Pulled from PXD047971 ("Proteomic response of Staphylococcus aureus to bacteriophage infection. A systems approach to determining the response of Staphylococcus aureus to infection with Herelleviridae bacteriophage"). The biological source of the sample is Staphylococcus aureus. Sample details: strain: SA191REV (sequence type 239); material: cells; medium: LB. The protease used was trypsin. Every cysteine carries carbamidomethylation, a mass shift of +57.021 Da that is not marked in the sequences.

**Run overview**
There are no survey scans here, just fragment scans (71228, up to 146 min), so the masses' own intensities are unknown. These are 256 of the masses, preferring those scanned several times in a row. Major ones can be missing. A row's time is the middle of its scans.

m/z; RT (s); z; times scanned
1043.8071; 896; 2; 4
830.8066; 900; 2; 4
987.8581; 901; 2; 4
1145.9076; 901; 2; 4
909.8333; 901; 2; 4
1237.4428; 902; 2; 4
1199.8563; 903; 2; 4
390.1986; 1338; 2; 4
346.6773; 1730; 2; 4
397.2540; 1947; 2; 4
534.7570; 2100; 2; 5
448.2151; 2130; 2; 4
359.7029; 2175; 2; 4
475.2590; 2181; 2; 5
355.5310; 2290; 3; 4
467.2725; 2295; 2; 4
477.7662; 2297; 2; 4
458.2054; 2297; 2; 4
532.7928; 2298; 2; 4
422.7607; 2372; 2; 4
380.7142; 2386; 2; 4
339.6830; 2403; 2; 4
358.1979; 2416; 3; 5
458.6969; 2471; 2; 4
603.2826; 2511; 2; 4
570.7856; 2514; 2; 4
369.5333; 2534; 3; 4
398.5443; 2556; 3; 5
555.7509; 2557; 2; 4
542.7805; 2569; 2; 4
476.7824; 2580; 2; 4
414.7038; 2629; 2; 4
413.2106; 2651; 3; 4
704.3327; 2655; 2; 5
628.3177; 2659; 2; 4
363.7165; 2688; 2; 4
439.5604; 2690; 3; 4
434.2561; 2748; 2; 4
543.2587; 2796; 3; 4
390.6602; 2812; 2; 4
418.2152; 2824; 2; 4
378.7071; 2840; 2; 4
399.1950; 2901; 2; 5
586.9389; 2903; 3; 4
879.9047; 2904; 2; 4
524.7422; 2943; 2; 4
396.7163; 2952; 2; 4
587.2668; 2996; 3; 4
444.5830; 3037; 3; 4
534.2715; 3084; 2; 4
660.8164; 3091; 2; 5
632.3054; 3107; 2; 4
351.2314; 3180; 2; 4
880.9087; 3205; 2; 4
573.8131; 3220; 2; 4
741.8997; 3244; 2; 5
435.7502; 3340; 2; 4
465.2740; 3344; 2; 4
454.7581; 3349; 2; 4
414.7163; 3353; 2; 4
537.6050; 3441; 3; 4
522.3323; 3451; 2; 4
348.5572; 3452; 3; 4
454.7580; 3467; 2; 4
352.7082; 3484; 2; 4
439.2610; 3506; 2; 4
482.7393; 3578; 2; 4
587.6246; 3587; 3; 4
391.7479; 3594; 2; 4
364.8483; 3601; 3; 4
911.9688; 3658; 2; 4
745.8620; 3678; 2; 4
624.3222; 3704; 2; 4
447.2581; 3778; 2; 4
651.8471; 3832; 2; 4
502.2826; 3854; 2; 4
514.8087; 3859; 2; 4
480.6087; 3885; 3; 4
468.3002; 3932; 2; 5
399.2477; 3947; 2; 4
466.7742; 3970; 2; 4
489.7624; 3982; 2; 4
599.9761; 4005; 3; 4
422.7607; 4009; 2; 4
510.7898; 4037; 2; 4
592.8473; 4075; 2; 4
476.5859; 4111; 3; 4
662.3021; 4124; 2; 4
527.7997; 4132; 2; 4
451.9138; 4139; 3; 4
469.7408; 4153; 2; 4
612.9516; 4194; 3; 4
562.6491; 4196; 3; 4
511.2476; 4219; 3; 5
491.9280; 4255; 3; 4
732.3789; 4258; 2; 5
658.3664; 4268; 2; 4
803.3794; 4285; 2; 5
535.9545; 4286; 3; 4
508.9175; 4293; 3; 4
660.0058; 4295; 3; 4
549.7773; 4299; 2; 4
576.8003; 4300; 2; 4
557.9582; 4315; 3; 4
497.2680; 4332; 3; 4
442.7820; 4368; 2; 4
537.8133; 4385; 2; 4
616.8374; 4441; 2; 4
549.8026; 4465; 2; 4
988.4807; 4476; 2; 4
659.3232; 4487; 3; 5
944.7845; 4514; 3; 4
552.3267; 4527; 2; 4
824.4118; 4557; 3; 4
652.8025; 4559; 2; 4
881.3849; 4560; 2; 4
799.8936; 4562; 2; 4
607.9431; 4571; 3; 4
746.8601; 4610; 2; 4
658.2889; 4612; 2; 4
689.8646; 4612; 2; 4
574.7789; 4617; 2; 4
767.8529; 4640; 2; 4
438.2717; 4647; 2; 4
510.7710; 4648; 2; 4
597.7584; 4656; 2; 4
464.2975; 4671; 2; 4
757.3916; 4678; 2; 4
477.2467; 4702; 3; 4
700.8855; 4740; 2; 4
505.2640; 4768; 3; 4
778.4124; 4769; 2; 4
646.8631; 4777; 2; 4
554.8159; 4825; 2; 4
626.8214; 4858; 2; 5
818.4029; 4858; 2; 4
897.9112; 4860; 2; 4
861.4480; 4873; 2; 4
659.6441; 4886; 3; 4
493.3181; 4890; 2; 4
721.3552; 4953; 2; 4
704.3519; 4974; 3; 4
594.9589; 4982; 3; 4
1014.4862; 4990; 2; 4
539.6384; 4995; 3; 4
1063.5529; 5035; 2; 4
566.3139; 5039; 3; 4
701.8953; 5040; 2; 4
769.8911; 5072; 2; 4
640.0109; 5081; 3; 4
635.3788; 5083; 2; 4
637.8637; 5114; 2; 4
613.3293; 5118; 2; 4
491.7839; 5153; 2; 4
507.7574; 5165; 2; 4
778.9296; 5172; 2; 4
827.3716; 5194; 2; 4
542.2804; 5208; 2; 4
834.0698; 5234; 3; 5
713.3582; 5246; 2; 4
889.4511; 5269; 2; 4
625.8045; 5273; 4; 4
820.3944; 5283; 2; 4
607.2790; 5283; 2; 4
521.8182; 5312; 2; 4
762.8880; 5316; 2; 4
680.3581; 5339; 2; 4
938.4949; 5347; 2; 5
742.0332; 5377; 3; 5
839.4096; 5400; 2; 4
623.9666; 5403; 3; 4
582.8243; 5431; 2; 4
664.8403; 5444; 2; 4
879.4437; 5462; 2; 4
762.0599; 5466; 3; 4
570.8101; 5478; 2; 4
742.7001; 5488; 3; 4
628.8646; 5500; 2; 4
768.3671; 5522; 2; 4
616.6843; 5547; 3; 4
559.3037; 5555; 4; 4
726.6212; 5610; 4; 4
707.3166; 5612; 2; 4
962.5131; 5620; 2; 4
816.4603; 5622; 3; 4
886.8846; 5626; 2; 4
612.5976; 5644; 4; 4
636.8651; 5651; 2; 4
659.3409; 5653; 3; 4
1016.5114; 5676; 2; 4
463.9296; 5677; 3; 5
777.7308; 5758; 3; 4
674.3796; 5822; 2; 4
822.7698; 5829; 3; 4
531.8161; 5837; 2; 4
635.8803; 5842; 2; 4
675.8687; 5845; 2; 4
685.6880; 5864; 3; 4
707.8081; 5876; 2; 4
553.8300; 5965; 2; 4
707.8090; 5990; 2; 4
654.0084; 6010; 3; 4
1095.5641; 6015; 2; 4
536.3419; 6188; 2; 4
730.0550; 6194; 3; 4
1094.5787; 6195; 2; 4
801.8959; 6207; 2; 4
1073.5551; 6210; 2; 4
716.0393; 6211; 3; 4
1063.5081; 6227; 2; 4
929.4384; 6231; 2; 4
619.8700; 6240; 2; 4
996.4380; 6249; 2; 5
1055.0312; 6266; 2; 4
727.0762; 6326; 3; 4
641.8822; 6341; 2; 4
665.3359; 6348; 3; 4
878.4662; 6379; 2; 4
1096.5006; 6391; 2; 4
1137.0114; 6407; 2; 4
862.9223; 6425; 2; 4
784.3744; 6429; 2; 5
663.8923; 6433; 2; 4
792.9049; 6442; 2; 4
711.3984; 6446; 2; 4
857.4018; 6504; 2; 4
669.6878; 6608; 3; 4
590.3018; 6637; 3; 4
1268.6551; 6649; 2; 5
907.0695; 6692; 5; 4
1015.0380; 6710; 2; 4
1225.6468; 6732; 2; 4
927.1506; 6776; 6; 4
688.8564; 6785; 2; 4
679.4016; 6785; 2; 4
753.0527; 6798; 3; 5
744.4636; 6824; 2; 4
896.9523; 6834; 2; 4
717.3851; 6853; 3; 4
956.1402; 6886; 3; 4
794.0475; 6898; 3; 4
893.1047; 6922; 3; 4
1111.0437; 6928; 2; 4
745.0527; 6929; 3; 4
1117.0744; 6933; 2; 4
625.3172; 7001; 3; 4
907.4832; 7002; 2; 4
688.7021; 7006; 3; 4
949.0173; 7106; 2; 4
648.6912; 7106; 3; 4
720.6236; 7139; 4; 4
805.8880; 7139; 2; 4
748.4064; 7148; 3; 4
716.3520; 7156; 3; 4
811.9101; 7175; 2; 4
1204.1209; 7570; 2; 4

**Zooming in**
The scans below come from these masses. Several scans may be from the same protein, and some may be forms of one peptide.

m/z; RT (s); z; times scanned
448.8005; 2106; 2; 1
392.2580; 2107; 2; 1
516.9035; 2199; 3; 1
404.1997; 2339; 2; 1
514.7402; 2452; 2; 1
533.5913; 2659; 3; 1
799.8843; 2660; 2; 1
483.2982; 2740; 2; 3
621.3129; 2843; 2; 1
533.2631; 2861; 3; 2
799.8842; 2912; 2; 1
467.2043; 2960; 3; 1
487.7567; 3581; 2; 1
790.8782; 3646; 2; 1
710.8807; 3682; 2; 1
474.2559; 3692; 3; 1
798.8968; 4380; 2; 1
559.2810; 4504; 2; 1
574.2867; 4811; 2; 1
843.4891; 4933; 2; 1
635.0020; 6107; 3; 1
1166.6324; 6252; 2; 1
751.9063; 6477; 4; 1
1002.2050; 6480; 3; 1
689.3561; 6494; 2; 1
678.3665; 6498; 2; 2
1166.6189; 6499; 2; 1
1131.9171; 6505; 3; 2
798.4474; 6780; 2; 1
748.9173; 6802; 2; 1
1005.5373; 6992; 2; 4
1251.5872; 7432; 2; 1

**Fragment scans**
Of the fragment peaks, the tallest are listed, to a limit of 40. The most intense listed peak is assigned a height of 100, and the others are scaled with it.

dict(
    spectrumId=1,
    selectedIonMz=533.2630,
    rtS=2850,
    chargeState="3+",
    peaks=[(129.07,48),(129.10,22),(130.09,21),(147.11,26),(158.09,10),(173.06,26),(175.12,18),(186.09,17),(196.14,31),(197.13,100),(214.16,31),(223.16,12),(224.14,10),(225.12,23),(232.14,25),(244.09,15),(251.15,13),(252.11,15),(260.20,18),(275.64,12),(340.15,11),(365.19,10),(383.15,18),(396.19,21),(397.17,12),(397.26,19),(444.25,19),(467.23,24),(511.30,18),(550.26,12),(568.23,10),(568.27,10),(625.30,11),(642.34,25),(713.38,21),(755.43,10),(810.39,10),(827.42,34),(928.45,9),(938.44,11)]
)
Top candidate: QIDGATGQNAMNHIK (prob. 0.99)
Protein: Dihydrolipoyllysine-residue acetyltransferase component of pyruvate dehydrogenase complex (pdhC, Q59821)
Fragment annotation:
mz,ion
129.07,internal GA
129.10,y1-H2O
130.09,y1-NH3
147.11,y1
158.09,internal GQ-CO
173.06,internal DG
186.09,internal GQ
214.16,a2
223.16,internal HI-CO
224.14,b2-H2O
225.12,b2-NH3
244.09,internal DGA
251.15,internal HI
252.11,internal NH
260.20,y2
340.15,b3-NH3
365.19,internal NHI
383.15,internal MNH
396.19,b4-H2O
397.17,b4-NH3
397.26,y3
467.23,b5-H2O
511.30,y4
568.27,b6-H2O
625.30,b7-H2O
642.34,y5
713.38,y6
810.39,y7-NH3
827.42,y7
938.44,b10-H2O

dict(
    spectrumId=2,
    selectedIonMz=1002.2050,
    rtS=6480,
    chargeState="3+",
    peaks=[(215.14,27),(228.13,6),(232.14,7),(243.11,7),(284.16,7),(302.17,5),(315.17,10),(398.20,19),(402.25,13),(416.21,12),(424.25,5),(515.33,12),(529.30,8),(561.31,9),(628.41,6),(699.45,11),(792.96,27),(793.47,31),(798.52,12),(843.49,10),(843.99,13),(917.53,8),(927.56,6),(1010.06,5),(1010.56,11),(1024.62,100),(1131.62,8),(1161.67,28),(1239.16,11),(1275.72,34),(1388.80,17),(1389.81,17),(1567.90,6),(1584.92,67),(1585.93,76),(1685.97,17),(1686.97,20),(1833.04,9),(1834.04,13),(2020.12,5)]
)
Top candidate: TISNIGSAGGQWFTPVINHPEVAILGIGR (prob. 0.99)
Protein: Dihydrolipoyllysine-residue acetyltransferase component of pyruvate dehydrogenase complex (pdhC, Q59821)
Fragment annotation:
mz,ion
215.14,b2
228.13,internal NI
232.14,y2
243.11,internal GGQ
284.16,b3-H2O
302.17,b3
315.17,internal ISN
398.20,b4-H2O
402.25,y4
416.21,b4
424.25,internal PVIN
515.33,y5
529.30,b5
561.31,internal PVINH
628.41,y6
699.45,y7
792.96,y15++
793.47,y15++ 13C
798.52,y8
843.49,y16++
843.99,y16++ 13C
927.56,y9
1010.06,y18++
1010.56,y18++ 13C
1024.62,y10
1161.67,y11
1275.72,y12
1388.80,y13
1389.81,y13 13C
1567.90,y15-NH3
1584.92,y15
1585.93,y15 13C
1685.97,y16
1686.97,y16 13C
1833.04,y17
1834.04,y17 13C

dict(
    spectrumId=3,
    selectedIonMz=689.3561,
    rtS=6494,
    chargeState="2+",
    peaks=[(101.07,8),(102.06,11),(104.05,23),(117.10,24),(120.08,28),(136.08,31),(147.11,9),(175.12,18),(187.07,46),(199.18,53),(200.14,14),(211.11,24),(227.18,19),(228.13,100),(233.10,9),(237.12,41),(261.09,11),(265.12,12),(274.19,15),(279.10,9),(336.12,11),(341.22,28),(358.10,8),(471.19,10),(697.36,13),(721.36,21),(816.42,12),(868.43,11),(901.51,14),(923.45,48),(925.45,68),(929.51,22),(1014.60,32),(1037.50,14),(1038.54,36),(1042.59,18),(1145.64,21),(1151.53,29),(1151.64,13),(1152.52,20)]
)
Top candidate: LLNNPELLLMEG with a sodium ion in place of a proton (+21.982 Da); the site is not settled (prob. 0.90)
Protein: Dihydrolipoyllysine-residue acetyltransferase component of pyruvate dehydrogenase complex (pdhC, Q59821)
Fragment annotation:
mz,ion
102.06,immonium E
104.05,immonium M
187.07,y2-H2O
199.18,a2
227.18,b2
336.12,y3
341.22,b3
816.42,b7
901.51,a8
923.45,y8
929.51,b8
1014.60,a9
1037.50,y9
1042.59,b9
1151.53,y10

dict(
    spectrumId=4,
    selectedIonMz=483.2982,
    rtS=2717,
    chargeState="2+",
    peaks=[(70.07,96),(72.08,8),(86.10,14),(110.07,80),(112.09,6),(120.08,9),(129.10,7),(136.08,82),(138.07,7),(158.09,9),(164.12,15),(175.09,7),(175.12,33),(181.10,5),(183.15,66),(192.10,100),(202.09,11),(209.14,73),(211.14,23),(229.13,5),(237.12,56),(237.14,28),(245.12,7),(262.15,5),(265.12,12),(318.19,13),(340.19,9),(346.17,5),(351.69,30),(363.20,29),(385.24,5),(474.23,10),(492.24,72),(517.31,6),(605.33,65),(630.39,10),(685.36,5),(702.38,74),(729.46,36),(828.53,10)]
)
Top candidate: HVVITAVAR (prob. 0.99)
Protein: Lipoyl synthase (lipA, P65285)
Fragment annotation:
mz,ion
72.08,immonium V
86.10,immonium L/I
110.07,immonium H
112.09,immonium R-NH3
158.09,y1-NH3
175.12,y1
209.14,a2
229.13,y2-NH3
237.14,b2
318.19,b3-H2O
385.24,internal VITA
517.31,y5
630.39,y6
729.46,y7
828.53,y8

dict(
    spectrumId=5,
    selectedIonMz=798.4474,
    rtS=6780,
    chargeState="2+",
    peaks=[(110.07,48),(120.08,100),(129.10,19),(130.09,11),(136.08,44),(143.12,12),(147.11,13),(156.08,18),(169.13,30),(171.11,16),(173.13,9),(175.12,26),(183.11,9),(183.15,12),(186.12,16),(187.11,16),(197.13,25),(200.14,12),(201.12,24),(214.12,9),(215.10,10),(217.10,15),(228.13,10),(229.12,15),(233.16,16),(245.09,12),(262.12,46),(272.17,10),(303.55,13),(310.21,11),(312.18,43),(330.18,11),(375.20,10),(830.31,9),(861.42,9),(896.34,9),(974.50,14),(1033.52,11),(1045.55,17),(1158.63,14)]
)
Top candidate: VAAPVLALSLSFDHR (prob. 0.99)
Protein: Dihydrolipoyllysine-residue acetyltransferase component of pyruvate dehydrogenase complex (pdhC, Q59821)
Fragment annotation:
mz,ion
110.07,immonium H
120.08,immonium F
143.12,a2
171.11,b2
175.12,y1
310.21,internal PVL
312.18,y2
861.42,y7
974.50,y8
1045.55,y9
1158.63,y10

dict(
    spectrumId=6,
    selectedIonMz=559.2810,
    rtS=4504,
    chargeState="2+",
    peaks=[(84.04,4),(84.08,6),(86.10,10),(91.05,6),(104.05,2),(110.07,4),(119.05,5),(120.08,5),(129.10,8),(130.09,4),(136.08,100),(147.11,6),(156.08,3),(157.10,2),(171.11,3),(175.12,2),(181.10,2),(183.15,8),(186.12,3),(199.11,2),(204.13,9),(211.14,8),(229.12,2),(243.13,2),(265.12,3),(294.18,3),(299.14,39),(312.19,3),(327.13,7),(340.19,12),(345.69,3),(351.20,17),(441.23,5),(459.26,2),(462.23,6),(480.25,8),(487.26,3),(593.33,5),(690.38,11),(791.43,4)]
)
Top candidate: YYTPLEFGK (prob. 0.99)
Protein: Lipoyl synthase (lipA, P65285)
Fragment annotation:
mz,ion
84.04,immonium E-H2O
84.08,immonium K-NH3
86.10,immonium L/I
120.08,immonium F
129.10,y1-H2O
130.09,y1-NH3
136.08,immonium Y
147.11,y1
171.11,internal TP-CO
181.10,internal TP-H2O
183.15,internal PL-CO
186.12,y2-H2O
199.11,internal TP
204.13,y2
211.14,internal PL
243.13,internal LE
265.12,internal YT
294.18,internal TPL-H2O
299.14,a2
312.19,internal TPL
327.13,b2
340.19,internal PLE
345.69,y6++
351.20,y3
441.23,internal TPLE
462.23,y4-H2O
480.25,y4
487.26,internal PLEF
593.33,y5
690.38,y6
791.43,y7

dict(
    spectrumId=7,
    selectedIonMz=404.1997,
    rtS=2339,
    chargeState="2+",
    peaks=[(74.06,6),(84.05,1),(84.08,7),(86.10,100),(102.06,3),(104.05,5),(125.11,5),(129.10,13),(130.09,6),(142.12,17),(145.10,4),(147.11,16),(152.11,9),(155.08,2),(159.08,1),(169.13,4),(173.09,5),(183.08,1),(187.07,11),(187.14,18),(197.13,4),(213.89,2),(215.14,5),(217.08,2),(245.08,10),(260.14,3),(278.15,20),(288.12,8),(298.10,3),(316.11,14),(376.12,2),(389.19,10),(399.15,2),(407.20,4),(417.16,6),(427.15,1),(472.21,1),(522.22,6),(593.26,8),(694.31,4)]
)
Top candidate: LTADEMK (prob. 0.99)
Protein: Dihydrolipoyllysine-residue acetyltransferase component of pyruvate dehydrogenase complex (pdhC, Q59821)
Fragment annotation:
mz,ion
74.06,immonium T
84.05,immonium E-H2O
84.08,immonium K-NH3
86.10,immonium L/I
102.06,immonium E
104.05,immonium M
129.10,y1-H2O
130.09,y1-NH3
145.10,internal TA-CO
147.11,y1
155.08,internal TA-H2O
159.08,internal AD-CO
173.09,internal TA
187.07,internal AD
187.14,a2
197.13,b2-H2O
215.14,b2
217.08,internal DE-CO
245.08,internal DE
260.14,y2-H2O
278.15,y2
288.12,internal TAD
298.10,internal ADE-H2O
316.11,internal ADE
376.12,internal DEM
389.19,y3-H2O
407.20,y3
417.16,internal TADE
522.22,y4
593.26,y5
694.31,y6

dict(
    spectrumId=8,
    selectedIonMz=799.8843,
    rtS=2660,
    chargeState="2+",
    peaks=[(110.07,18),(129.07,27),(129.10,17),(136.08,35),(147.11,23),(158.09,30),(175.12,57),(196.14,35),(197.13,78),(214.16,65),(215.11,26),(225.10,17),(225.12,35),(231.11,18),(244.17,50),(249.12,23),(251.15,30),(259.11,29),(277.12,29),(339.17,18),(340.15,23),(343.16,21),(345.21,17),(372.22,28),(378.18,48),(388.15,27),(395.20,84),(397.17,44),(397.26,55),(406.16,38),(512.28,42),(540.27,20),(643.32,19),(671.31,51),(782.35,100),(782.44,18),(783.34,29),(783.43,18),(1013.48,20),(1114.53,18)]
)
Against scan 1, the neutral mass is about 0.99 Da heavier. The peaks in common include scan 1's y1 and y3. Moved by the same mass: scan 1's y4 to 512.28, y5 to 643.32.
Top candidate: QIDGATGQNAMN[+0.9840]HIK (prob. 0.90)
Protein: Dihydrolipoyllysine-residue acetyltransferase component of pyruvate dehydrogenase complex (pdhC, Q59821)
Fragment annotation:
mz,ion
110.07,immonium H
129.10,y1-H2O
147.11,y1
214.16,a2
225.12,b2-NH3
339.17,b3-H2O
340.15,b3-NH3
397.17,b4-NH3
397.26,y3
512.28,y4
643.32,y5
1013.48,y9
1114.53,y10

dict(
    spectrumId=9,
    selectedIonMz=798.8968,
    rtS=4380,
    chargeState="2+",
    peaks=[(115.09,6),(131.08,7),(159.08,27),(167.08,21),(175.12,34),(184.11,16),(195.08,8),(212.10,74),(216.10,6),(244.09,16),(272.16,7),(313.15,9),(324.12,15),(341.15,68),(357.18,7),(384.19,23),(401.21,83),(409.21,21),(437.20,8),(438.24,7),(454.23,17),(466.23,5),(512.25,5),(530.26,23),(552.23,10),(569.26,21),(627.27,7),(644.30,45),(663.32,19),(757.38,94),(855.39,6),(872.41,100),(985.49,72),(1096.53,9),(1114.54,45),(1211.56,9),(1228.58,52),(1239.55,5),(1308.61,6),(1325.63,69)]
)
Top candidate: TGLPNELDLNEPER (prob. 0.99)
Protein: Lipoyl synthase (lipA, P65285)
Fragment annotation:
mz,ion
131.08,a2
159.08,b2
175.12,y1
184.11,internal PN-CO
212.10,internal PN
216.10,internal NE-CO
244.09,internal NE
272.16,b3
341.15,internal PNE
357.18,internal NEL
384.19,y3-NH3
401.21,y3
454.23,internal LPNE
466.23,b5-NH3
512.25,y4-H2O
530.26,y4
569.26,internal PNELD
627.27,y5-NH3
644.30,y5
663.32,y11++
757.38,y6
855.39,y7-NH3
872.41,y7
985.49,y8
1096.53,y9-H2O
1114.54,y9
1211.56,y10-NH3
1228.58,y10
1308.61,y11-NH3
1325.63,y11

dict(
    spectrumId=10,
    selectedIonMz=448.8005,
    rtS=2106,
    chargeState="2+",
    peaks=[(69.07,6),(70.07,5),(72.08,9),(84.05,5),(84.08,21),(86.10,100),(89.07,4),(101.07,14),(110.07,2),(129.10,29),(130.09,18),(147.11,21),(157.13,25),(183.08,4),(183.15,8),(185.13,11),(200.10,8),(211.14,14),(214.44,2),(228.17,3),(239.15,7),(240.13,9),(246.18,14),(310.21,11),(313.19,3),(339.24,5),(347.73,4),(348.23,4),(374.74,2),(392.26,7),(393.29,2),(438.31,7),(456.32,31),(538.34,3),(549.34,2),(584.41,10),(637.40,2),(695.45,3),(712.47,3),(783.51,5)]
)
Top candidate: IAQKPIVK (prob. 0.99)
Protein: Dihydrolipoyllysine-residue acetyltransferase component of pyruvate dehydrogenase complex (pdhC, Q59821)
Fragment annotation:
mz,ion
70.07,immonium P
72.08,immonium V
84.05,immonium Q-NH3
84.08,immonium K-NH3
86.10,immonium L/I
101.07,immonium Q
129.10,y1-H2O
130.09,y1-NH3
147.11,y1
157.13,a2
183.15,internal PI-CO
185.13,b2
200.10,internal AQ
211.14,internal PI
228.17,y2-H2O
246.18,y2
310.21,internal PIV
313.19,b3
339.24,internal KPI
348.23,y6-NH3++
392.26,y7++
438.31,y4-H2O
456.32,y4
538.34,b5
584.41,y5
695.45,y6-NH3
712.47,y6
783.51,y7

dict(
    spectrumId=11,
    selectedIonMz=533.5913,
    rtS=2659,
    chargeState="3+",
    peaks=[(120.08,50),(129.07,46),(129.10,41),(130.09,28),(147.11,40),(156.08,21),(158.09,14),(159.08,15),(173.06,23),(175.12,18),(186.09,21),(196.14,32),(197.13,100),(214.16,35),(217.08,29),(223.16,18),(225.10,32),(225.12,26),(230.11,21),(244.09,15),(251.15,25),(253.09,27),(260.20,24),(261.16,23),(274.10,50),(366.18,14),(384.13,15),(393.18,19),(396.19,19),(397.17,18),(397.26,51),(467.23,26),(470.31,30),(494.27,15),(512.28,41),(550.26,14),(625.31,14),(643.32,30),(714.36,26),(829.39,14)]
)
The same neutral mass as scan 8, at another charge and at about the same time. Shared peaks include scan 8's y1, y3, y4 and y5.
Top candidate: QIDGATGQNAMN[+0.9840]HIK (prob. 0.90)
Protein: Dihydrolipoyllysine-residue acetyltransferase component of pyruvate dehydrogenase complex (pdhC, Q59821)
Fragment annotation:
mz,ion
129.10,y1-H2O
130.09,y1-NH3
147.11,y1
214.16,a2
225.12,b2-NH3
230.11,internal GAT
244.09,internal DGA
260.20,y2
366.18,internal N[+0.9840]HI
396.19,b4-H2O
397.17,b4-NH3
397.26,y3
467.23,b5-H2O
494.27,y4-H2O
512.28,y4
643.32,y5
714.36,y6

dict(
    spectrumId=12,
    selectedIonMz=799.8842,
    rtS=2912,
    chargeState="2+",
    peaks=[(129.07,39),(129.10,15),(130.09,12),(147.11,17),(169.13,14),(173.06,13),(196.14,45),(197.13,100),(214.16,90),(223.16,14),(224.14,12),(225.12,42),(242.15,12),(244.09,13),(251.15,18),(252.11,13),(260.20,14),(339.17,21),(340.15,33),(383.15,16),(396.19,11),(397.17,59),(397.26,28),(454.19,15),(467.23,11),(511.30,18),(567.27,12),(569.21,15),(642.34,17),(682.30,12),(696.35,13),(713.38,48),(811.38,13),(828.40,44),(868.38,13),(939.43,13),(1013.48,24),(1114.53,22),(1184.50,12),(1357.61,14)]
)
Same precursor as scan 8, but 4 min later. A modification may sit on another residue here, which would move the fragments between the two sites. The peaks in common include scan 8's y1, y3, y9 and y10.
Top candidate: QIDGATGQN[+0.9840]AMNHIK (prob. 0.99)
Protein: Dihydrolipoyllysine-residue acetyltransferase component of pyruvate dehydrogenase complex (pdhC, Q59821)
Fragment annotation:
mz,ion
129.07,internal GA
129.10,y1-H2O
130.09,y1-NH3
147.11,y1
173.06,internal DG
214.16,a2
223.16,internal HI-CO
224.14,b2-H2O
225.12,b2-NH3
242.15,b2
244.09,internal QN[+0.9840]
251.15,internal HI
252.11,internal NH
260.20,y2
339.17,b3-H2O
340.15,b3-NH3
383.15,internal MNH
396.19,b4-H2O
397.17,b4-NH3
397.26,y3
454.19,internal AMNH
467.23,b5-H2O
511.30,y4
642.34,y5
696.35,y6-NH3
713.38,y6
811.38,y7-NH3
828.40,y7
868.38,b9-H2O
1013.48,y9
1114.53,y10
1184.50,b12-H2O
1357.61,y13

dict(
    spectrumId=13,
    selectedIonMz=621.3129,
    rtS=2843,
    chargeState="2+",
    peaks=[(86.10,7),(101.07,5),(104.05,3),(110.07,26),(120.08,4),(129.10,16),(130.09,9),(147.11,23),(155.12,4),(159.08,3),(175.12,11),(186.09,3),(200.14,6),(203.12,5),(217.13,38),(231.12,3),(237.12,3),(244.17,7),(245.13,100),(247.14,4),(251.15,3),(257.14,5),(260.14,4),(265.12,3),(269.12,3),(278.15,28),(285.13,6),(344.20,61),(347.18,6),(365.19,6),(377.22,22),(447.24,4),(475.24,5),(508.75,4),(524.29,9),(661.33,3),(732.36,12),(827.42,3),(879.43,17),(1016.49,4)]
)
Top candidate: GATGQNAMNHIK (prob. 0.50)
Protein: Dihydrolipoyllysine-residue acetyltransferase component of pyruvate dehydrogenase complex (pdhC, Q59821), if the peptide is right
Fragment annotation:
mz,ion
86.10,immonium L/I
101.07,a2
104.05,immonium M
110.07,immonium H
129.10,y1-H2O
130.09,y1-NH3
147.11,y1
269.12,b4-H2O
827.42,y7

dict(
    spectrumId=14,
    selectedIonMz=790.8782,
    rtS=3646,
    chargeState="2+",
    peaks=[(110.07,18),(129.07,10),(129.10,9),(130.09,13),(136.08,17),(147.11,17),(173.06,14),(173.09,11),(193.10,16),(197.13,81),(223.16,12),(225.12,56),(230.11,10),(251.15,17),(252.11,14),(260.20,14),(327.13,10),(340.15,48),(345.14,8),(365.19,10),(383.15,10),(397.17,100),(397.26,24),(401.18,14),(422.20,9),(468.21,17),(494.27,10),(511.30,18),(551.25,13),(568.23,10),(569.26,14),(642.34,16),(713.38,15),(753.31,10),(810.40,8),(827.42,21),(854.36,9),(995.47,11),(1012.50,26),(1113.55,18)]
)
Compared with scan 1, the neutral mass is about 17.03 Da lighter. Shared peaks include scan 1's y1, y2, y3, y4, y5, y6 and y7.
Top candidate: [-17.0265]-QIDGATGQNAMNHIK (prob. 0.99)
Protein: Dihydrolipoyllysine-residue acetyltransferase component of pyruvate dehydrogenase complex (pdhC, Q59821)
Fragment annotation:
mz,ion
110.07,immonium H
129.07,internal GA
129.10,y1-H2O
130.09,y1-NH3
147.11,y1
173.06,internal DG
173.09,internal AT
197.13,a2
223.16,internal HI-CO
225.12,b2
230.11,internal GAT
251.15,internal HI
252.11,internal NH
260.20,y2
340.15,b3
345.14,internal DGAT
365.19,internal NHI
383.15,internal MNH
397.17,b4
397.26,y3
401.18,internal TGQN
468.21,b5
494.27,y4-NH3
511.30,y4
551.25,b6-H2O
569.26,b6
642.34,y5
713.38,y6
810.40,y7-NH3
827.42,y7
995.47,y9-NH3
1012.50,y9
1113.55,y10

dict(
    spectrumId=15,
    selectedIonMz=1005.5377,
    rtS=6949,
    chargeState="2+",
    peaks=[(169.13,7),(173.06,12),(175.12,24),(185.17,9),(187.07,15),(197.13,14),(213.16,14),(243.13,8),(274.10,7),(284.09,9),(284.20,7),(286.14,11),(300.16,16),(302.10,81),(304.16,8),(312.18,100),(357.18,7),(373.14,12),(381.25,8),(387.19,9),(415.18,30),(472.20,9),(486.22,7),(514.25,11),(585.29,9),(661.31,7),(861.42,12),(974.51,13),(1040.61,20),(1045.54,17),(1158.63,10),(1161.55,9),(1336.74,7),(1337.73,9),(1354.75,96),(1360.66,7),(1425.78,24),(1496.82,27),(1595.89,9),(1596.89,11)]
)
Compared with scan 5, this peptide measures about 414.18 Da heavier. The peaks in common include scan 5's y1, y2, y7, y8, y9 and y10. Shifted by that mass: that scan's b2 to 585.29 (b6 here).
Top candidate: DGEIVAAPVLALSLSFDHR (prob. 0.99)
Protein: Dihydrolipoyllysine-residue acetyltransferase component of pyruvate dehydrogenase complex (pdhC, Q59821)
Fragment annotation:
mz,ion
169.13,internal PV-CO
173.06,b2
175.12,y1
185.17,internal IV-CO
187.07,internal GE
197.13,internal PV
213.16,internal IV
243.13,internal EI
274.10,a3
284.09,b3-H2O
284.20,internal IVA
300.16,internal GEI
302.10,b3
312.18,y2
381.25,internal APVL
387.19,a4
415.18,b4
514.25,b5
585.29,b6
661.31,y5
861.42,y7
974.51,y8
1045.54,y9
1158.63,y10
1336.74,y12-H2O
1337.73,y12-NH3
1354.75,y12
1425.78,y13
1496.82,y14
1595.89,y15
1596.89,y15 13C

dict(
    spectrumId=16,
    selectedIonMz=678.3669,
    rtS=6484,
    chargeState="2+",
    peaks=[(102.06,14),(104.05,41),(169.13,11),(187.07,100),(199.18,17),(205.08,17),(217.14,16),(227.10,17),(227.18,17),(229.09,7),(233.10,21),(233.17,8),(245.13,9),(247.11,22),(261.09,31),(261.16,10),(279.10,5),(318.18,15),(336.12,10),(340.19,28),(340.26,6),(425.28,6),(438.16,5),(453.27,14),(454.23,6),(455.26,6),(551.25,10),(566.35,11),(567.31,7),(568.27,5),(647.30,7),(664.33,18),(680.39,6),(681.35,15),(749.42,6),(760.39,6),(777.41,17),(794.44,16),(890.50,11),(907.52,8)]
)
Against scan 3, this peptide measures about 21.98 Da lighter. Shared peaks include that scan's b2 and y3. Shifted by that mass: scan 3's b7 to 794.44, b8 to 907.52.
Top candidate: LLNNPELLLMEG (prob. 0.99)
Protein: Dihydrolipoyllysine-residue acetyltransferase component of pyruvate dehydrogenase complex (pdhC, Q59821)
Fragment annotation:
mz,ion
102.06,immonium E
104.05,immonium M
187.07,y2-H2O
199.18,a2
205.08,y2
217.14,internal LM-CO
227.10,internal PE
227.18,b2
229.09,internal NN
233.10,internal ME-CO
245.13,internal LM
261.09,internal ME
336.12,y3
340.19,internal PEL
340.26,internal LLL
453.27,internal PELL
454.23,internal NPEL
455.26,b4
566.35,internal PELLL
664.33,b6-NH3
681.35,b6
777.41,b7-NH3
794.44,b7
890.50,b8-NH3
907.52,b8

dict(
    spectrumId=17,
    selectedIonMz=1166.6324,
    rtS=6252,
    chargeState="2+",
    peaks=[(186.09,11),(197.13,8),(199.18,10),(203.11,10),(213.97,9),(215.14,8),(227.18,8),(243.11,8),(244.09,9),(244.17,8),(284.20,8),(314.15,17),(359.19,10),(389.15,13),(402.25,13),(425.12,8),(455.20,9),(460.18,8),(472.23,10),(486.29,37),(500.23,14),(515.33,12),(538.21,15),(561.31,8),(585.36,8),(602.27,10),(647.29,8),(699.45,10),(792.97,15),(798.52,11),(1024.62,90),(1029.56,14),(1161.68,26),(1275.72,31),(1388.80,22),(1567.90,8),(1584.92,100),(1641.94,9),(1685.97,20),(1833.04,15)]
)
Against scan 2, the neutral mass is about 672.34 Da lighter. The peaks in common include scan 2's y10, y11, y12, y13, y15, y15++, y16 and y17.
Top candidate: AGGQWFTPVINHPEVAILGIGR (prob. 0.99)
Protein: Dihydrolipoyllysine-residue acetyltransferase component of pyruvate dehydrogenase complex (pdhC, Q59821)
Fragment annotation:
mz,ion
186.09,b3
197.13,internal PV
199.18,internal IL-CO
227.18,internal IL
243.11,internal GGQ
284.20,internal VAI
314.15,b4
402.25,y4
472.23,a5
500.23,b5
515.33,y5
561.31,internal PVINH
647.29,b6
699.45,y7
792.97,y15++
798.52,y8
1024.62,y10
1161.68,y11
1275.72,y12
1388.80,y13
1567.90,y15-NH3
1584.92,y15
1685.97,y16
1833.04,y17

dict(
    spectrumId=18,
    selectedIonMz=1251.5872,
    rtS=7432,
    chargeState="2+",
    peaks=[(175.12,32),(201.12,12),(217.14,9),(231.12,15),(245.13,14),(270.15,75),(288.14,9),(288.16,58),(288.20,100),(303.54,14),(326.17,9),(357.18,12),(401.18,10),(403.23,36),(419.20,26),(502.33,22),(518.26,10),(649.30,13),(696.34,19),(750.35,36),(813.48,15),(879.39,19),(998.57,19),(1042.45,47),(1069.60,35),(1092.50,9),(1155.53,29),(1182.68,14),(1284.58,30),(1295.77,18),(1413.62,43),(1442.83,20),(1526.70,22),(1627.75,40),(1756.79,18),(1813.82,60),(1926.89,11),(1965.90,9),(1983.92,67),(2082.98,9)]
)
Top candidate: SSIMVGLGETIEEIYETMDDLR at M+1 (prob. 0.90)
Protein: Lipoyl synthase (lipA, P65285)
Fragment annotation:
mz,ion
175.12,y1
201.12,internal SI
217.14,internal IM-CO
231.12,internal MV
245.13,internal IM
270.15,b3-H2O
288.14,internal MVG
288.16,b3
288.20,y2
357.18,internal GLGE
401.18,b4-H2O
403.23,y3
419.20,b4
518.26,b5
649.30,y5
750.35,y6
879.39,y7
1042.45,y8
1155.53,y9
1284.58,y10
1413.62,y11
1526.70,y12
1627.75,y13
1756.79,y14
1813.82,y15
1926.89,y16
1965.90,b18-H2O
1983.92,b18
2082.98,y18

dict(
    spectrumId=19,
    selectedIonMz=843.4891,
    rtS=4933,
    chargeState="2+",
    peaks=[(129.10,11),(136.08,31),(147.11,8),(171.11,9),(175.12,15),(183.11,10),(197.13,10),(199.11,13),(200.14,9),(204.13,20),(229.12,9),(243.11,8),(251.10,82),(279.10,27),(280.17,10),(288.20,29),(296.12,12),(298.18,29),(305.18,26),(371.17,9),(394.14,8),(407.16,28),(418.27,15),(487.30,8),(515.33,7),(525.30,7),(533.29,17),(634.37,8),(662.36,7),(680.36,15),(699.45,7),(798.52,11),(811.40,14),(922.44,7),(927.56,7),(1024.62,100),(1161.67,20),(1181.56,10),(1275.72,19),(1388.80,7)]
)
Against scan 17, the neutral mass is about 646.29 Da lighter. Shared peaks include that scan's y5, y7, y8, y10, y11, y12 and y13.
Top candidate: TPVINHPEVAILGIGR (prob. 0.99)
Protein: Dihydrolipoyllysine-residue acetyltransferase component of pyruvate dehydrogenase complex (pdhC, Q59821)
Fragment annotation:
mz,ion
171.11,a2
175.12,y1
199.11,b2
280.17,b3-H2O
298.18,b3
515.33,y5
525.30,b5
634.37,a6
662.36,b6
699.45,y7
798.52,y8
927.56,y9
1024.62,y10
1161.67,y11
1275.72,y12
1388.80,y13

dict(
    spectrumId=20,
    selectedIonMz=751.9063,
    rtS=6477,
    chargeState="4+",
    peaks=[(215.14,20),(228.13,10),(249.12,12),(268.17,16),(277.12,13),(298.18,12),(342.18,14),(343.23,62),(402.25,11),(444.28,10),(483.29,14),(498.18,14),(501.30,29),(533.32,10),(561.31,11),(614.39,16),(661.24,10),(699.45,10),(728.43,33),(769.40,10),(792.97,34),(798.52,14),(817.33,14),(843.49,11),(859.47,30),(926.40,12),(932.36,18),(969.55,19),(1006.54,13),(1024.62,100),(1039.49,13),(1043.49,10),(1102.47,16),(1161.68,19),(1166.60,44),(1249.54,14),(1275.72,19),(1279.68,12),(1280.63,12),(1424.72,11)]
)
The same neutral mass as scan 2, at another charge and at about the same time. The peaks in common include scan 2's y4, y7, y8, y10, y11, y12, y15++ and y16++.
Top candidate: TISNIGSAGGQWFTPVINHPEVAILGIGR (prob. 0.90)
Protein: Dihydrolipoyllysine-residue acetyltransferase component of pyruvate dehydrogenase complex (pdhC, Q59821)
Fragment annotation:
mz,ion
215.14,b2
228.13,internal GIG
298.18,internal TPV
402.25,y4
561.31,internal PVINH
699.45,y7
792.97,y15++
798.52,y8
843.49,y16++
1024.62,y10
1161.68,y11
1275.72,y12

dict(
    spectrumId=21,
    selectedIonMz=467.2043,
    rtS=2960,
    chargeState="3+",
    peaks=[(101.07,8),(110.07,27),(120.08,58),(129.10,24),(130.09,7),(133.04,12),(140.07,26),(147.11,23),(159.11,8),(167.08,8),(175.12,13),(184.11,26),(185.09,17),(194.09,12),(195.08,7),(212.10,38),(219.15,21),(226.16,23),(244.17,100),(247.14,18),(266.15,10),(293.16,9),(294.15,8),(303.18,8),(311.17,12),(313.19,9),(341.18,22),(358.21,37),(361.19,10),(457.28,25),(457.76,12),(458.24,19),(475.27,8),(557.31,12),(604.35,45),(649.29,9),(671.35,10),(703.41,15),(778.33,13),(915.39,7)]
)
Top candidate: CPNIHECWGAR (prob. 0.90)
Protein: Lipoyl synthase (lipA, P65285)
Fragment annotation:
mz,ion
110.07,immonium H
133.04,a1
175.12,y1
303.18,y3
649.29,y5
778.33,y6
915.39,y7
Probably co-isolated: QTVFVNPK [z=2] - y1 147.11, y2 244.17, y3 358.21, y4 457.28, y5 604.35, y6 703.41

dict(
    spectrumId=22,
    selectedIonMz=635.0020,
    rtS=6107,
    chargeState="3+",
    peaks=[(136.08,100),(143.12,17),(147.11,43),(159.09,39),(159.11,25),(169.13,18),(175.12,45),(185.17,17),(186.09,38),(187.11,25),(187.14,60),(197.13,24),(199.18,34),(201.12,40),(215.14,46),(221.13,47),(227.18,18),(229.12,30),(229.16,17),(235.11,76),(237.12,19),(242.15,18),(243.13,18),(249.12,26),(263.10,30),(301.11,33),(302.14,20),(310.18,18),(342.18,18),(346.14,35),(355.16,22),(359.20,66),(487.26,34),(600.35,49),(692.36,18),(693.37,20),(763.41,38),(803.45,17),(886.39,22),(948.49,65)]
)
Top candidate: ANDVDILTIGQYLQPSR (prob. 0.99)
Protein: Lipoyl synthase (lipA, P65285)
Fragment annotation:
mz,ion
136.08,immonium Y
175.12,y1
186.09,b2
301.11,b3
342.18,y3-NH3
359.20,y3
487.26,y4
600.35,y5
763.41,y6
948.49,y8

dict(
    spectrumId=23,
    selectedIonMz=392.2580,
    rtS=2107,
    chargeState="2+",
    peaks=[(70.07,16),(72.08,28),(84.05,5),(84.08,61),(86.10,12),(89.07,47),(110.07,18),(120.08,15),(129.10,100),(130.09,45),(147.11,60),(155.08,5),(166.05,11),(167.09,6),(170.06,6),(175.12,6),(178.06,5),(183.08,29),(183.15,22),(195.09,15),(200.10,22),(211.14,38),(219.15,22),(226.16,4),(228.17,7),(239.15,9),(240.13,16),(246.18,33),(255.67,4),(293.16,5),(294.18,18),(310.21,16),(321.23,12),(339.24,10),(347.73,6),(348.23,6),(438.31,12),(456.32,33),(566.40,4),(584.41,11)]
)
Relative to scan 10, this peptide measures about 113.09 Da lighter. The peaks in common include that scan's y1, y2, y4 and y5. Moved by the same mass: that scan's b3 to 200.10 (b2 here).
Top candidate: AQKPIVK (prob. 0.95)
Protein: Dihydrolipoyllysine-residue acetyltransferase component of pyruvate dehydrogenase complex (pdhC, Q59821)
Fragment annotation:
mz,ion
70.07,immonium P
72.08,immonium V
84.05,immonium Q-NH3
84.08,immonium K-NH3
86.10,immonium L/I
129.10,y1-H2O
130.09,y1-NH3
147.11,y1
183.08,b2-NH3
200.10,b2
228.17,y2-H2O
246.18,y2
310.21,internal PIV
339.24,internal KPI
348.23,y6-NH3++
438.31,y4-H2O
456.32,y4
584.41,y5

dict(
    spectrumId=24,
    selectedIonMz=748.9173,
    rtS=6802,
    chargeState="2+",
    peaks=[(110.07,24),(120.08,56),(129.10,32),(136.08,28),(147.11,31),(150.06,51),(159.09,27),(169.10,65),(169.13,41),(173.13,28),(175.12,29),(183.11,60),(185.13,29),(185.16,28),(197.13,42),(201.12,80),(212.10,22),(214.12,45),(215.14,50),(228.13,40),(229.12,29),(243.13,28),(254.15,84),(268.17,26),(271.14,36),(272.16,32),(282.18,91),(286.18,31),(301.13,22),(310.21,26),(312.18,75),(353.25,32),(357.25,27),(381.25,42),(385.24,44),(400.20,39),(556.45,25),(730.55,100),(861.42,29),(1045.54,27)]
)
Compared with scan 5, this peptide measures about 99.06 Da lighter. The peaks in common include that scan's y1, y2, y7 and y9.
Top candidate: AAPVLALSLSFDHR (prob. 0.60)
Protein: Dihydrolipoyllysine-residue acetyltransferase component of pyruvate dehydrogenase complex (pdhC, Q59821), if the peptide is right
Fragment annotation:
mz,ion
110.07,immonium H
120.08,immonium F
175.12,y1
312.18,y2
861.42,y7
1045.54,y9

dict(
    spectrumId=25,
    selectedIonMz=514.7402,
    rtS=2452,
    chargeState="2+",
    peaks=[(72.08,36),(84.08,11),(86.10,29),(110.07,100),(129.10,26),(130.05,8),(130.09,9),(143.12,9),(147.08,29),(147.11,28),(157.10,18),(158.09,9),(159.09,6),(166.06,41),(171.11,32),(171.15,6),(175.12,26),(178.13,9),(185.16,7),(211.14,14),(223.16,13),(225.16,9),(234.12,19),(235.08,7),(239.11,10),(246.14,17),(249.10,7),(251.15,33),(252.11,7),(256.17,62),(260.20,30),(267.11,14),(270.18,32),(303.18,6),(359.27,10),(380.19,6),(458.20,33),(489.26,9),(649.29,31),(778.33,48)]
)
Against scan 21, this peptide measures about 371.13 Da lighter. The peaks in common include that scan's y1, y3, y5 and y6.
Top candidate: IHECWGAR (prob. 0.99)
Protein: Lipoyl synthase (lipA, P65285)
Fragment annotation:
mz,ion
86.10,immonium L/I
110.07,immonium H
158.09,y1-NH3
159.09,immonium W
175.12,y1
223.16,a2
239.11,internal HE-CO
249.10,internal HE-H2O
251.15,b2
267.11,internal HE
303.18,y3
380.19,b3
458.20,y7++
489.26,y4
649.29,y5
778.33,y6

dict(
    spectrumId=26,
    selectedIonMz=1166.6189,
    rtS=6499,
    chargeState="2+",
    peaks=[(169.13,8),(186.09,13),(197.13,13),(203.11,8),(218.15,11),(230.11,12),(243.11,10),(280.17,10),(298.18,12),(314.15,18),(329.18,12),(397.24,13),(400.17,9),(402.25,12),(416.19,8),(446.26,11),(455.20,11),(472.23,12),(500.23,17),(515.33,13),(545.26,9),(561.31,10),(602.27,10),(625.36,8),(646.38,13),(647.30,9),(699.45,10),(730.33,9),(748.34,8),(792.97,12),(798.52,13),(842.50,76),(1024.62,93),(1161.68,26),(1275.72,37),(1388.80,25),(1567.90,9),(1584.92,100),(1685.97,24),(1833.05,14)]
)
Same precursor as scan 17, but 4 min later. The peaks in common include that scan's y10, y11, y12, y13, y15, y15++, y16 and y17.
Top candidate: AGGQWFTPVINHPEVAILGIGR (prob. 0.90)
Protein: Dihydrolipoyllysine-residue acetyltransferase component of pyruvate dehydrogenase complex (pdhC, Q59821)
Fragment annotation:
mz,ion
169.13,internal PV-CO
186.09,b3
197.13,internal PV
243.11,internal GGQ
280.17,internal TPV-H2O
298.18,internal TPV
314.15,b4
402.25,y4
472.23,a5
500.23,b5
515.33,y5
561.31,internal PVINH
647.30,b6
699.45,y7
730.33,b7-H2O
748.34,b7
792.97,y15++
798.52,y8
1024.62,y10
1161.68,y11
1275.72,y12
1388.80,y13
1567.90,y15-NH3
1584.92,y15
1685.97,y16
1833.05,y17

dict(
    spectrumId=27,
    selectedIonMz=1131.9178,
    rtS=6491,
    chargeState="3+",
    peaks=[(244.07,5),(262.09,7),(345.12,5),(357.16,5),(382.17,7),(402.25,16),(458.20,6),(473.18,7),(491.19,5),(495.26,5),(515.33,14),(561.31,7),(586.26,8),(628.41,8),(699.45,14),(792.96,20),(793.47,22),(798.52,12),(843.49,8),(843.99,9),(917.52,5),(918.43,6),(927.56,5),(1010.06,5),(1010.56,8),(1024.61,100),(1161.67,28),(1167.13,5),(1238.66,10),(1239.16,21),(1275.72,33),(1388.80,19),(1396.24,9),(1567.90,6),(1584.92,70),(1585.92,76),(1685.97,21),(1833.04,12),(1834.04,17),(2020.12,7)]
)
Relative to scan 20, this peptide measures about 389.14 Da heavier. Shared peaks include scan 20's y4, y7, y8, y10, y11, y12, y15++ and y16++.
Top candidate: GATCTISNIGSAGGQWFTPVINHPEVAILGIGR (prob. 0.99)
Protein: Dihydrolipoyllysine-residue acetyltransferase component of pyruvate dehydrogenase complex (pdhC, Q59821)
Fragment annotation:
mz,ion
244.07,internal TC-H2O
262.09,internal TC
402.25,y4
473.18,b5-H2O
491.19,b5
515.33,y5
561.31,internal PVINH
586.26,b6-H2O
628.41,y6
699.45,y7
792.96,y15++
793.47,y15++ 13C
798.52,y8
843.49,y16++
843.99,y16++ 13C
918.43,b9
927.56,y9
1010.06,y18++
1010.56,y18++ 13C
1024.61,y10
1161.67,y11
1238.66,y24++
1239.16,y24++ 13C
1275.72,y12
1388.80,y13
1567.90,y15-NH3
1584.92,y15
1585.92,y15 13C
1685.97,y16
1833.04,y17
1834.04,y17 13C

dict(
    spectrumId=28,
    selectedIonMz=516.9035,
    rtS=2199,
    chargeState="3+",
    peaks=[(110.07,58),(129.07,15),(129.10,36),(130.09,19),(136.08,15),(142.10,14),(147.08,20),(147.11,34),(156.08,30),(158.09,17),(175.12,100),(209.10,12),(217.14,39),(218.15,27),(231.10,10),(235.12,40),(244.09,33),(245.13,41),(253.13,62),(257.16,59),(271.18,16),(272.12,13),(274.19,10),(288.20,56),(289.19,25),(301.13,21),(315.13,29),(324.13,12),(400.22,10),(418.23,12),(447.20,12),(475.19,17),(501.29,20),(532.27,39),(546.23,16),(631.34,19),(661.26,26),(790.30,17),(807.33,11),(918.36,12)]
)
Top candidate: SSYHADEQVNEAAK (prob. 0.99)
Protein: Lipoyl synthase (lipA, P65285)
Fragment annotation:
mz,ion
110.07,immonium H
129.10,y1-H2O
130.09,y1-NH3
136.08,immonium Y
147.08,a2
147.11,y1
218.15,y2
271.18,y3-H2O
272.12,internal EAA
289.19,y3
315.13,internal NEA
324.13,internal HAD
400.22,y4-H2O
418.23,y4
447.20,a4
475.19,b4
532.27,y5
546.23,b5
631.34,y6
661.26,b6
790.30,b7
918.36,b8

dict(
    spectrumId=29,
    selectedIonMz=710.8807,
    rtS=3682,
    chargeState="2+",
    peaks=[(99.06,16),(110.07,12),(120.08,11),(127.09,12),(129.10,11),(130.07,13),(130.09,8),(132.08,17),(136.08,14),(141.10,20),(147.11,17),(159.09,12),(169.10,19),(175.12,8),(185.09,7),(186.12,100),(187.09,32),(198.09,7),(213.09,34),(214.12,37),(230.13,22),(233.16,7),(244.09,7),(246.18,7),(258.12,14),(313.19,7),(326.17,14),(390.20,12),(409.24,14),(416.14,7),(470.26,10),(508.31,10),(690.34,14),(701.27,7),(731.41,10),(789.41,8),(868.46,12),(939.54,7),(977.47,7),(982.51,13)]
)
Top candidate: PDILNHNIETVR (prob. 0.99)
Protein: Lipoyl synthase (lipA, P65285)
Fragment annotation:
mz,ion
110.07,immonium H
175.12,y1
185.09,a2
213.09,b2
326.17,b3
731.41,y6
868.46,y7
982.51,y8

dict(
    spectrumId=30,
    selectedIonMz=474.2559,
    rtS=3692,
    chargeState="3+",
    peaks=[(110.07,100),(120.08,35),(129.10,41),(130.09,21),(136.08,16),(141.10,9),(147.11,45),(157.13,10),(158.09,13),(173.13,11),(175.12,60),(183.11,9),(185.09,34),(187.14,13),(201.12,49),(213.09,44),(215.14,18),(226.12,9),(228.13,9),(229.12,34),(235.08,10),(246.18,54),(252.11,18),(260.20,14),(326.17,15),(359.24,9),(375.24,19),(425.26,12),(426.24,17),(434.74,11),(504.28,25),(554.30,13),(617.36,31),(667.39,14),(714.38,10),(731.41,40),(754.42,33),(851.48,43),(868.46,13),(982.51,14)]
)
The same neutral mass as scan 29, at another charge and at about the same time. The peaks in common include scan 29's b2, b3, y1, y6, y7 and y8.
Top candidate: PDILNHNIETVR (prob. 0.99)
Protein: Lipoyl synthase (lipA, P65285)
Fragment annotation:
mz,ion
110.07,immonium H
158.09,y1-NH3
173.13,internal TV-CO
175.12,y1
183.11,internal TV-H2O
185.09,a2
201.12,internal TV
213.09,b2
228.13,internal LN
229.12,internal DI
252.11,internal NH
326.17,b3
375.24,y3
434.74,y7++
504.28,y4
617.36,y5
714.38,y6-NH3
731.41,y6
868.46,y7
982.51,y8

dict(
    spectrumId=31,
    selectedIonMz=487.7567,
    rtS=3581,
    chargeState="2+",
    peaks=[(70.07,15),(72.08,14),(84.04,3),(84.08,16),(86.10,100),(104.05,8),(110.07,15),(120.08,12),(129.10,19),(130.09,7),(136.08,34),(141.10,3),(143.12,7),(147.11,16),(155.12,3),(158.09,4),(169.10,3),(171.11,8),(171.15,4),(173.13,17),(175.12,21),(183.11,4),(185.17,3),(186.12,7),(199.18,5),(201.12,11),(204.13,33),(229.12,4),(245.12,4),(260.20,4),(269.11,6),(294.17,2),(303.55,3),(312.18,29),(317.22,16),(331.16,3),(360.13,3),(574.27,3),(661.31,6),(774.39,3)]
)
Against scan 15, the neutral mass is about 1035.56 Da lighter. Shared peaks include scan 15's y1, y2 and y5.
Top candidate: LSLSFDHR (prob. 0.99)
Protein: Dihydrolipoyllysine-residue acetyltransferase component of pyruvate dehydrogenase complex (pdhC, Q59821)
Fragment annotation:
mz,ion
86.10,immonium L/I
110.07,immonium H
120.08,immonium F
158.09,y1-NH3
173.13,a2
175.12,y1
183.11,b2-H2O
201.12,b2
294.17,y2-H2O
312.18,y2
331.16,y5++
574.27,y4
661.31,y5
774.39,y6

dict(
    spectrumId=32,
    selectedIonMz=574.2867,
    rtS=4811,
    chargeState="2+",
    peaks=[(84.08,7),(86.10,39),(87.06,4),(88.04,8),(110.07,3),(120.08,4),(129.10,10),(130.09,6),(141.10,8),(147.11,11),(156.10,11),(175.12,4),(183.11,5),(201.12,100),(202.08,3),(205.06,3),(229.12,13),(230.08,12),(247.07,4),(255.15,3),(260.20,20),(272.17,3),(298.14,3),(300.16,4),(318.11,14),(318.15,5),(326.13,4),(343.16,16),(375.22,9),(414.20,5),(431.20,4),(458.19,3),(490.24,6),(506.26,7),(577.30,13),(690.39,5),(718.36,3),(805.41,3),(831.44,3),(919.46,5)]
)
Top candidate: DINDIAMDLK (prob. 0.99)
Protein: Bacilliredoxin SAV1428 (SAV1428, Q99U60)
Fragment annotation:
mz,ion
84.08,immonium K-NH3
86.10,immonium L/I
87.06,immonium N
88.04,a1
129.10,y1-H2O
130.09,y1-NH3
147.11,y1
201.12,a2
202.08,internal ND-CO
229.12,b2
230.08,internal ND
247.07,internal MD
260.20,y2
300.16,internal DIA
318.11,internal AMD
326.13,b3-NH3
343.16,b3
375.22,y3
414.20,internal NDIA
431.20,internal DIAM
458.19,b4
506.26,y4
577.30,y5
690.39,y6
805.41,y7
919.46,y8

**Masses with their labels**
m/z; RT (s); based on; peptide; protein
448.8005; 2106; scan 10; IAQKPIVK; pdhC
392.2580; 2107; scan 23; AQKPIVK; pdhC
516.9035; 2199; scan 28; SSYHADEQVNEAAK; lipA
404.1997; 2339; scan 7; LTADEMK; pdhC
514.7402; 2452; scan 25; IHECWGAR; lipA
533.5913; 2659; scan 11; QIDGATGQNAMN[+0.9840]HIK; pdhC
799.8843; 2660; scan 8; QIDGATGQNAMN[+0.9840]HIK; pdhC
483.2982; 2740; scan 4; HVVITAVAR; lipA
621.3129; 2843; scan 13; GATGQNAMNHIK (uncertain); pdhC, if the peptide is right
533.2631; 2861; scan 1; QIDGATGQNAMNHIK; pdhC
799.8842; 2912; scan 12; QIDGATGQN[+0.9840]AMNHIK; pdhC
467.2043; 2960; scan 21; CPNIHECWGAR; lipA
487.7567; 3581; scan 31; LSLSFDHR; pdhC
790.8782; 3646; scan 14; [-17.0265]-QIDGATGQNAMNHIK; pdhC
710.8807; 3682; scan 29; PDILNHNIETVR; lipA
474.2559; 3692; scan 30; PDILNHNIETVR; lipA
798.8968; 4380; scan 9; TGLPNELDLNEPER; lipA
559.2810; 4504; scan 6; YYTPLEFGK; lipA
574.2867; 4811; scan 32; DINDIAMDLK; SAV1428
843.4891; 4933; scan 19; TPVINHPEVAILGIGR; pdhC
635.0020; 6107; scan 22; ANDVDILTIGQYLQPSR; lipA
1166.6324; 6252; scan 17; AGGQWFTPVINHPEVAILGIGR; pdhC
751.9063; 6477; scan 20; TISNIGSAGGQWFTPVINHPEVAILGIGR; pdhC
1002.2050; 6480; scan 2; TISNIGSAGGQWFTPVINHPEVAILGIGR; pdhC
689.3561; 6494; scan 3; LLNNPELLLMEG with a sodium ion in place of a proton (+21.982 Da); the site is not settled; pdhC
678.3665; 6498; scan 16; LLNNPELLLMEG; pdhC
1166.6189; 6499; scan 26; AGGQWFTPVINHPEVAILGIGR; pdhC
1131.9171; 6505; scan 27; GATCTISNIGSAGGQWFTPVINHPEVAILGIGR; pdhC
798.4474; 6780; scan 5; VAAPVLALSLSFDHR; pdhC
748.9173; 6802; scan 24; AAPVLALSLSFDHR (uncertain); pdhC, if the peptide is right
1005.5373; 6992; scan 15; DGEIVAAPVLALSLSFDHR; pdhC
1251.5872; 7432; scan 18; SSIMVGLGETIEEIYETMDDLR at M+1; lipA

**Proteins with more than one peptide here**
- Scans 1, 2, 3, 5, 7, 8, 10, 11, 12, 14, 15, 16, 17, 19, 20, 23, 26, 27 and 31: 12 peptides of Dihydrolipoyllysine-residue acetyltransferase component of pyruvate dehydrogenase complex (pdhC, Q59821). These scans cover residues 336-417 and 419-430 of its 430 residues. Scans 13 and 24 may belong here too.
- Scans 4, 6, 9, 18, 21, 22, 25, 28, 29 and 30: 9 peptides of Lipoyl synthase (lipA, P65285). These scans cover residues 46-56, 79-92, 104-112, 161-172, 205-243, 251-259 and 280-293 of its 305 residues.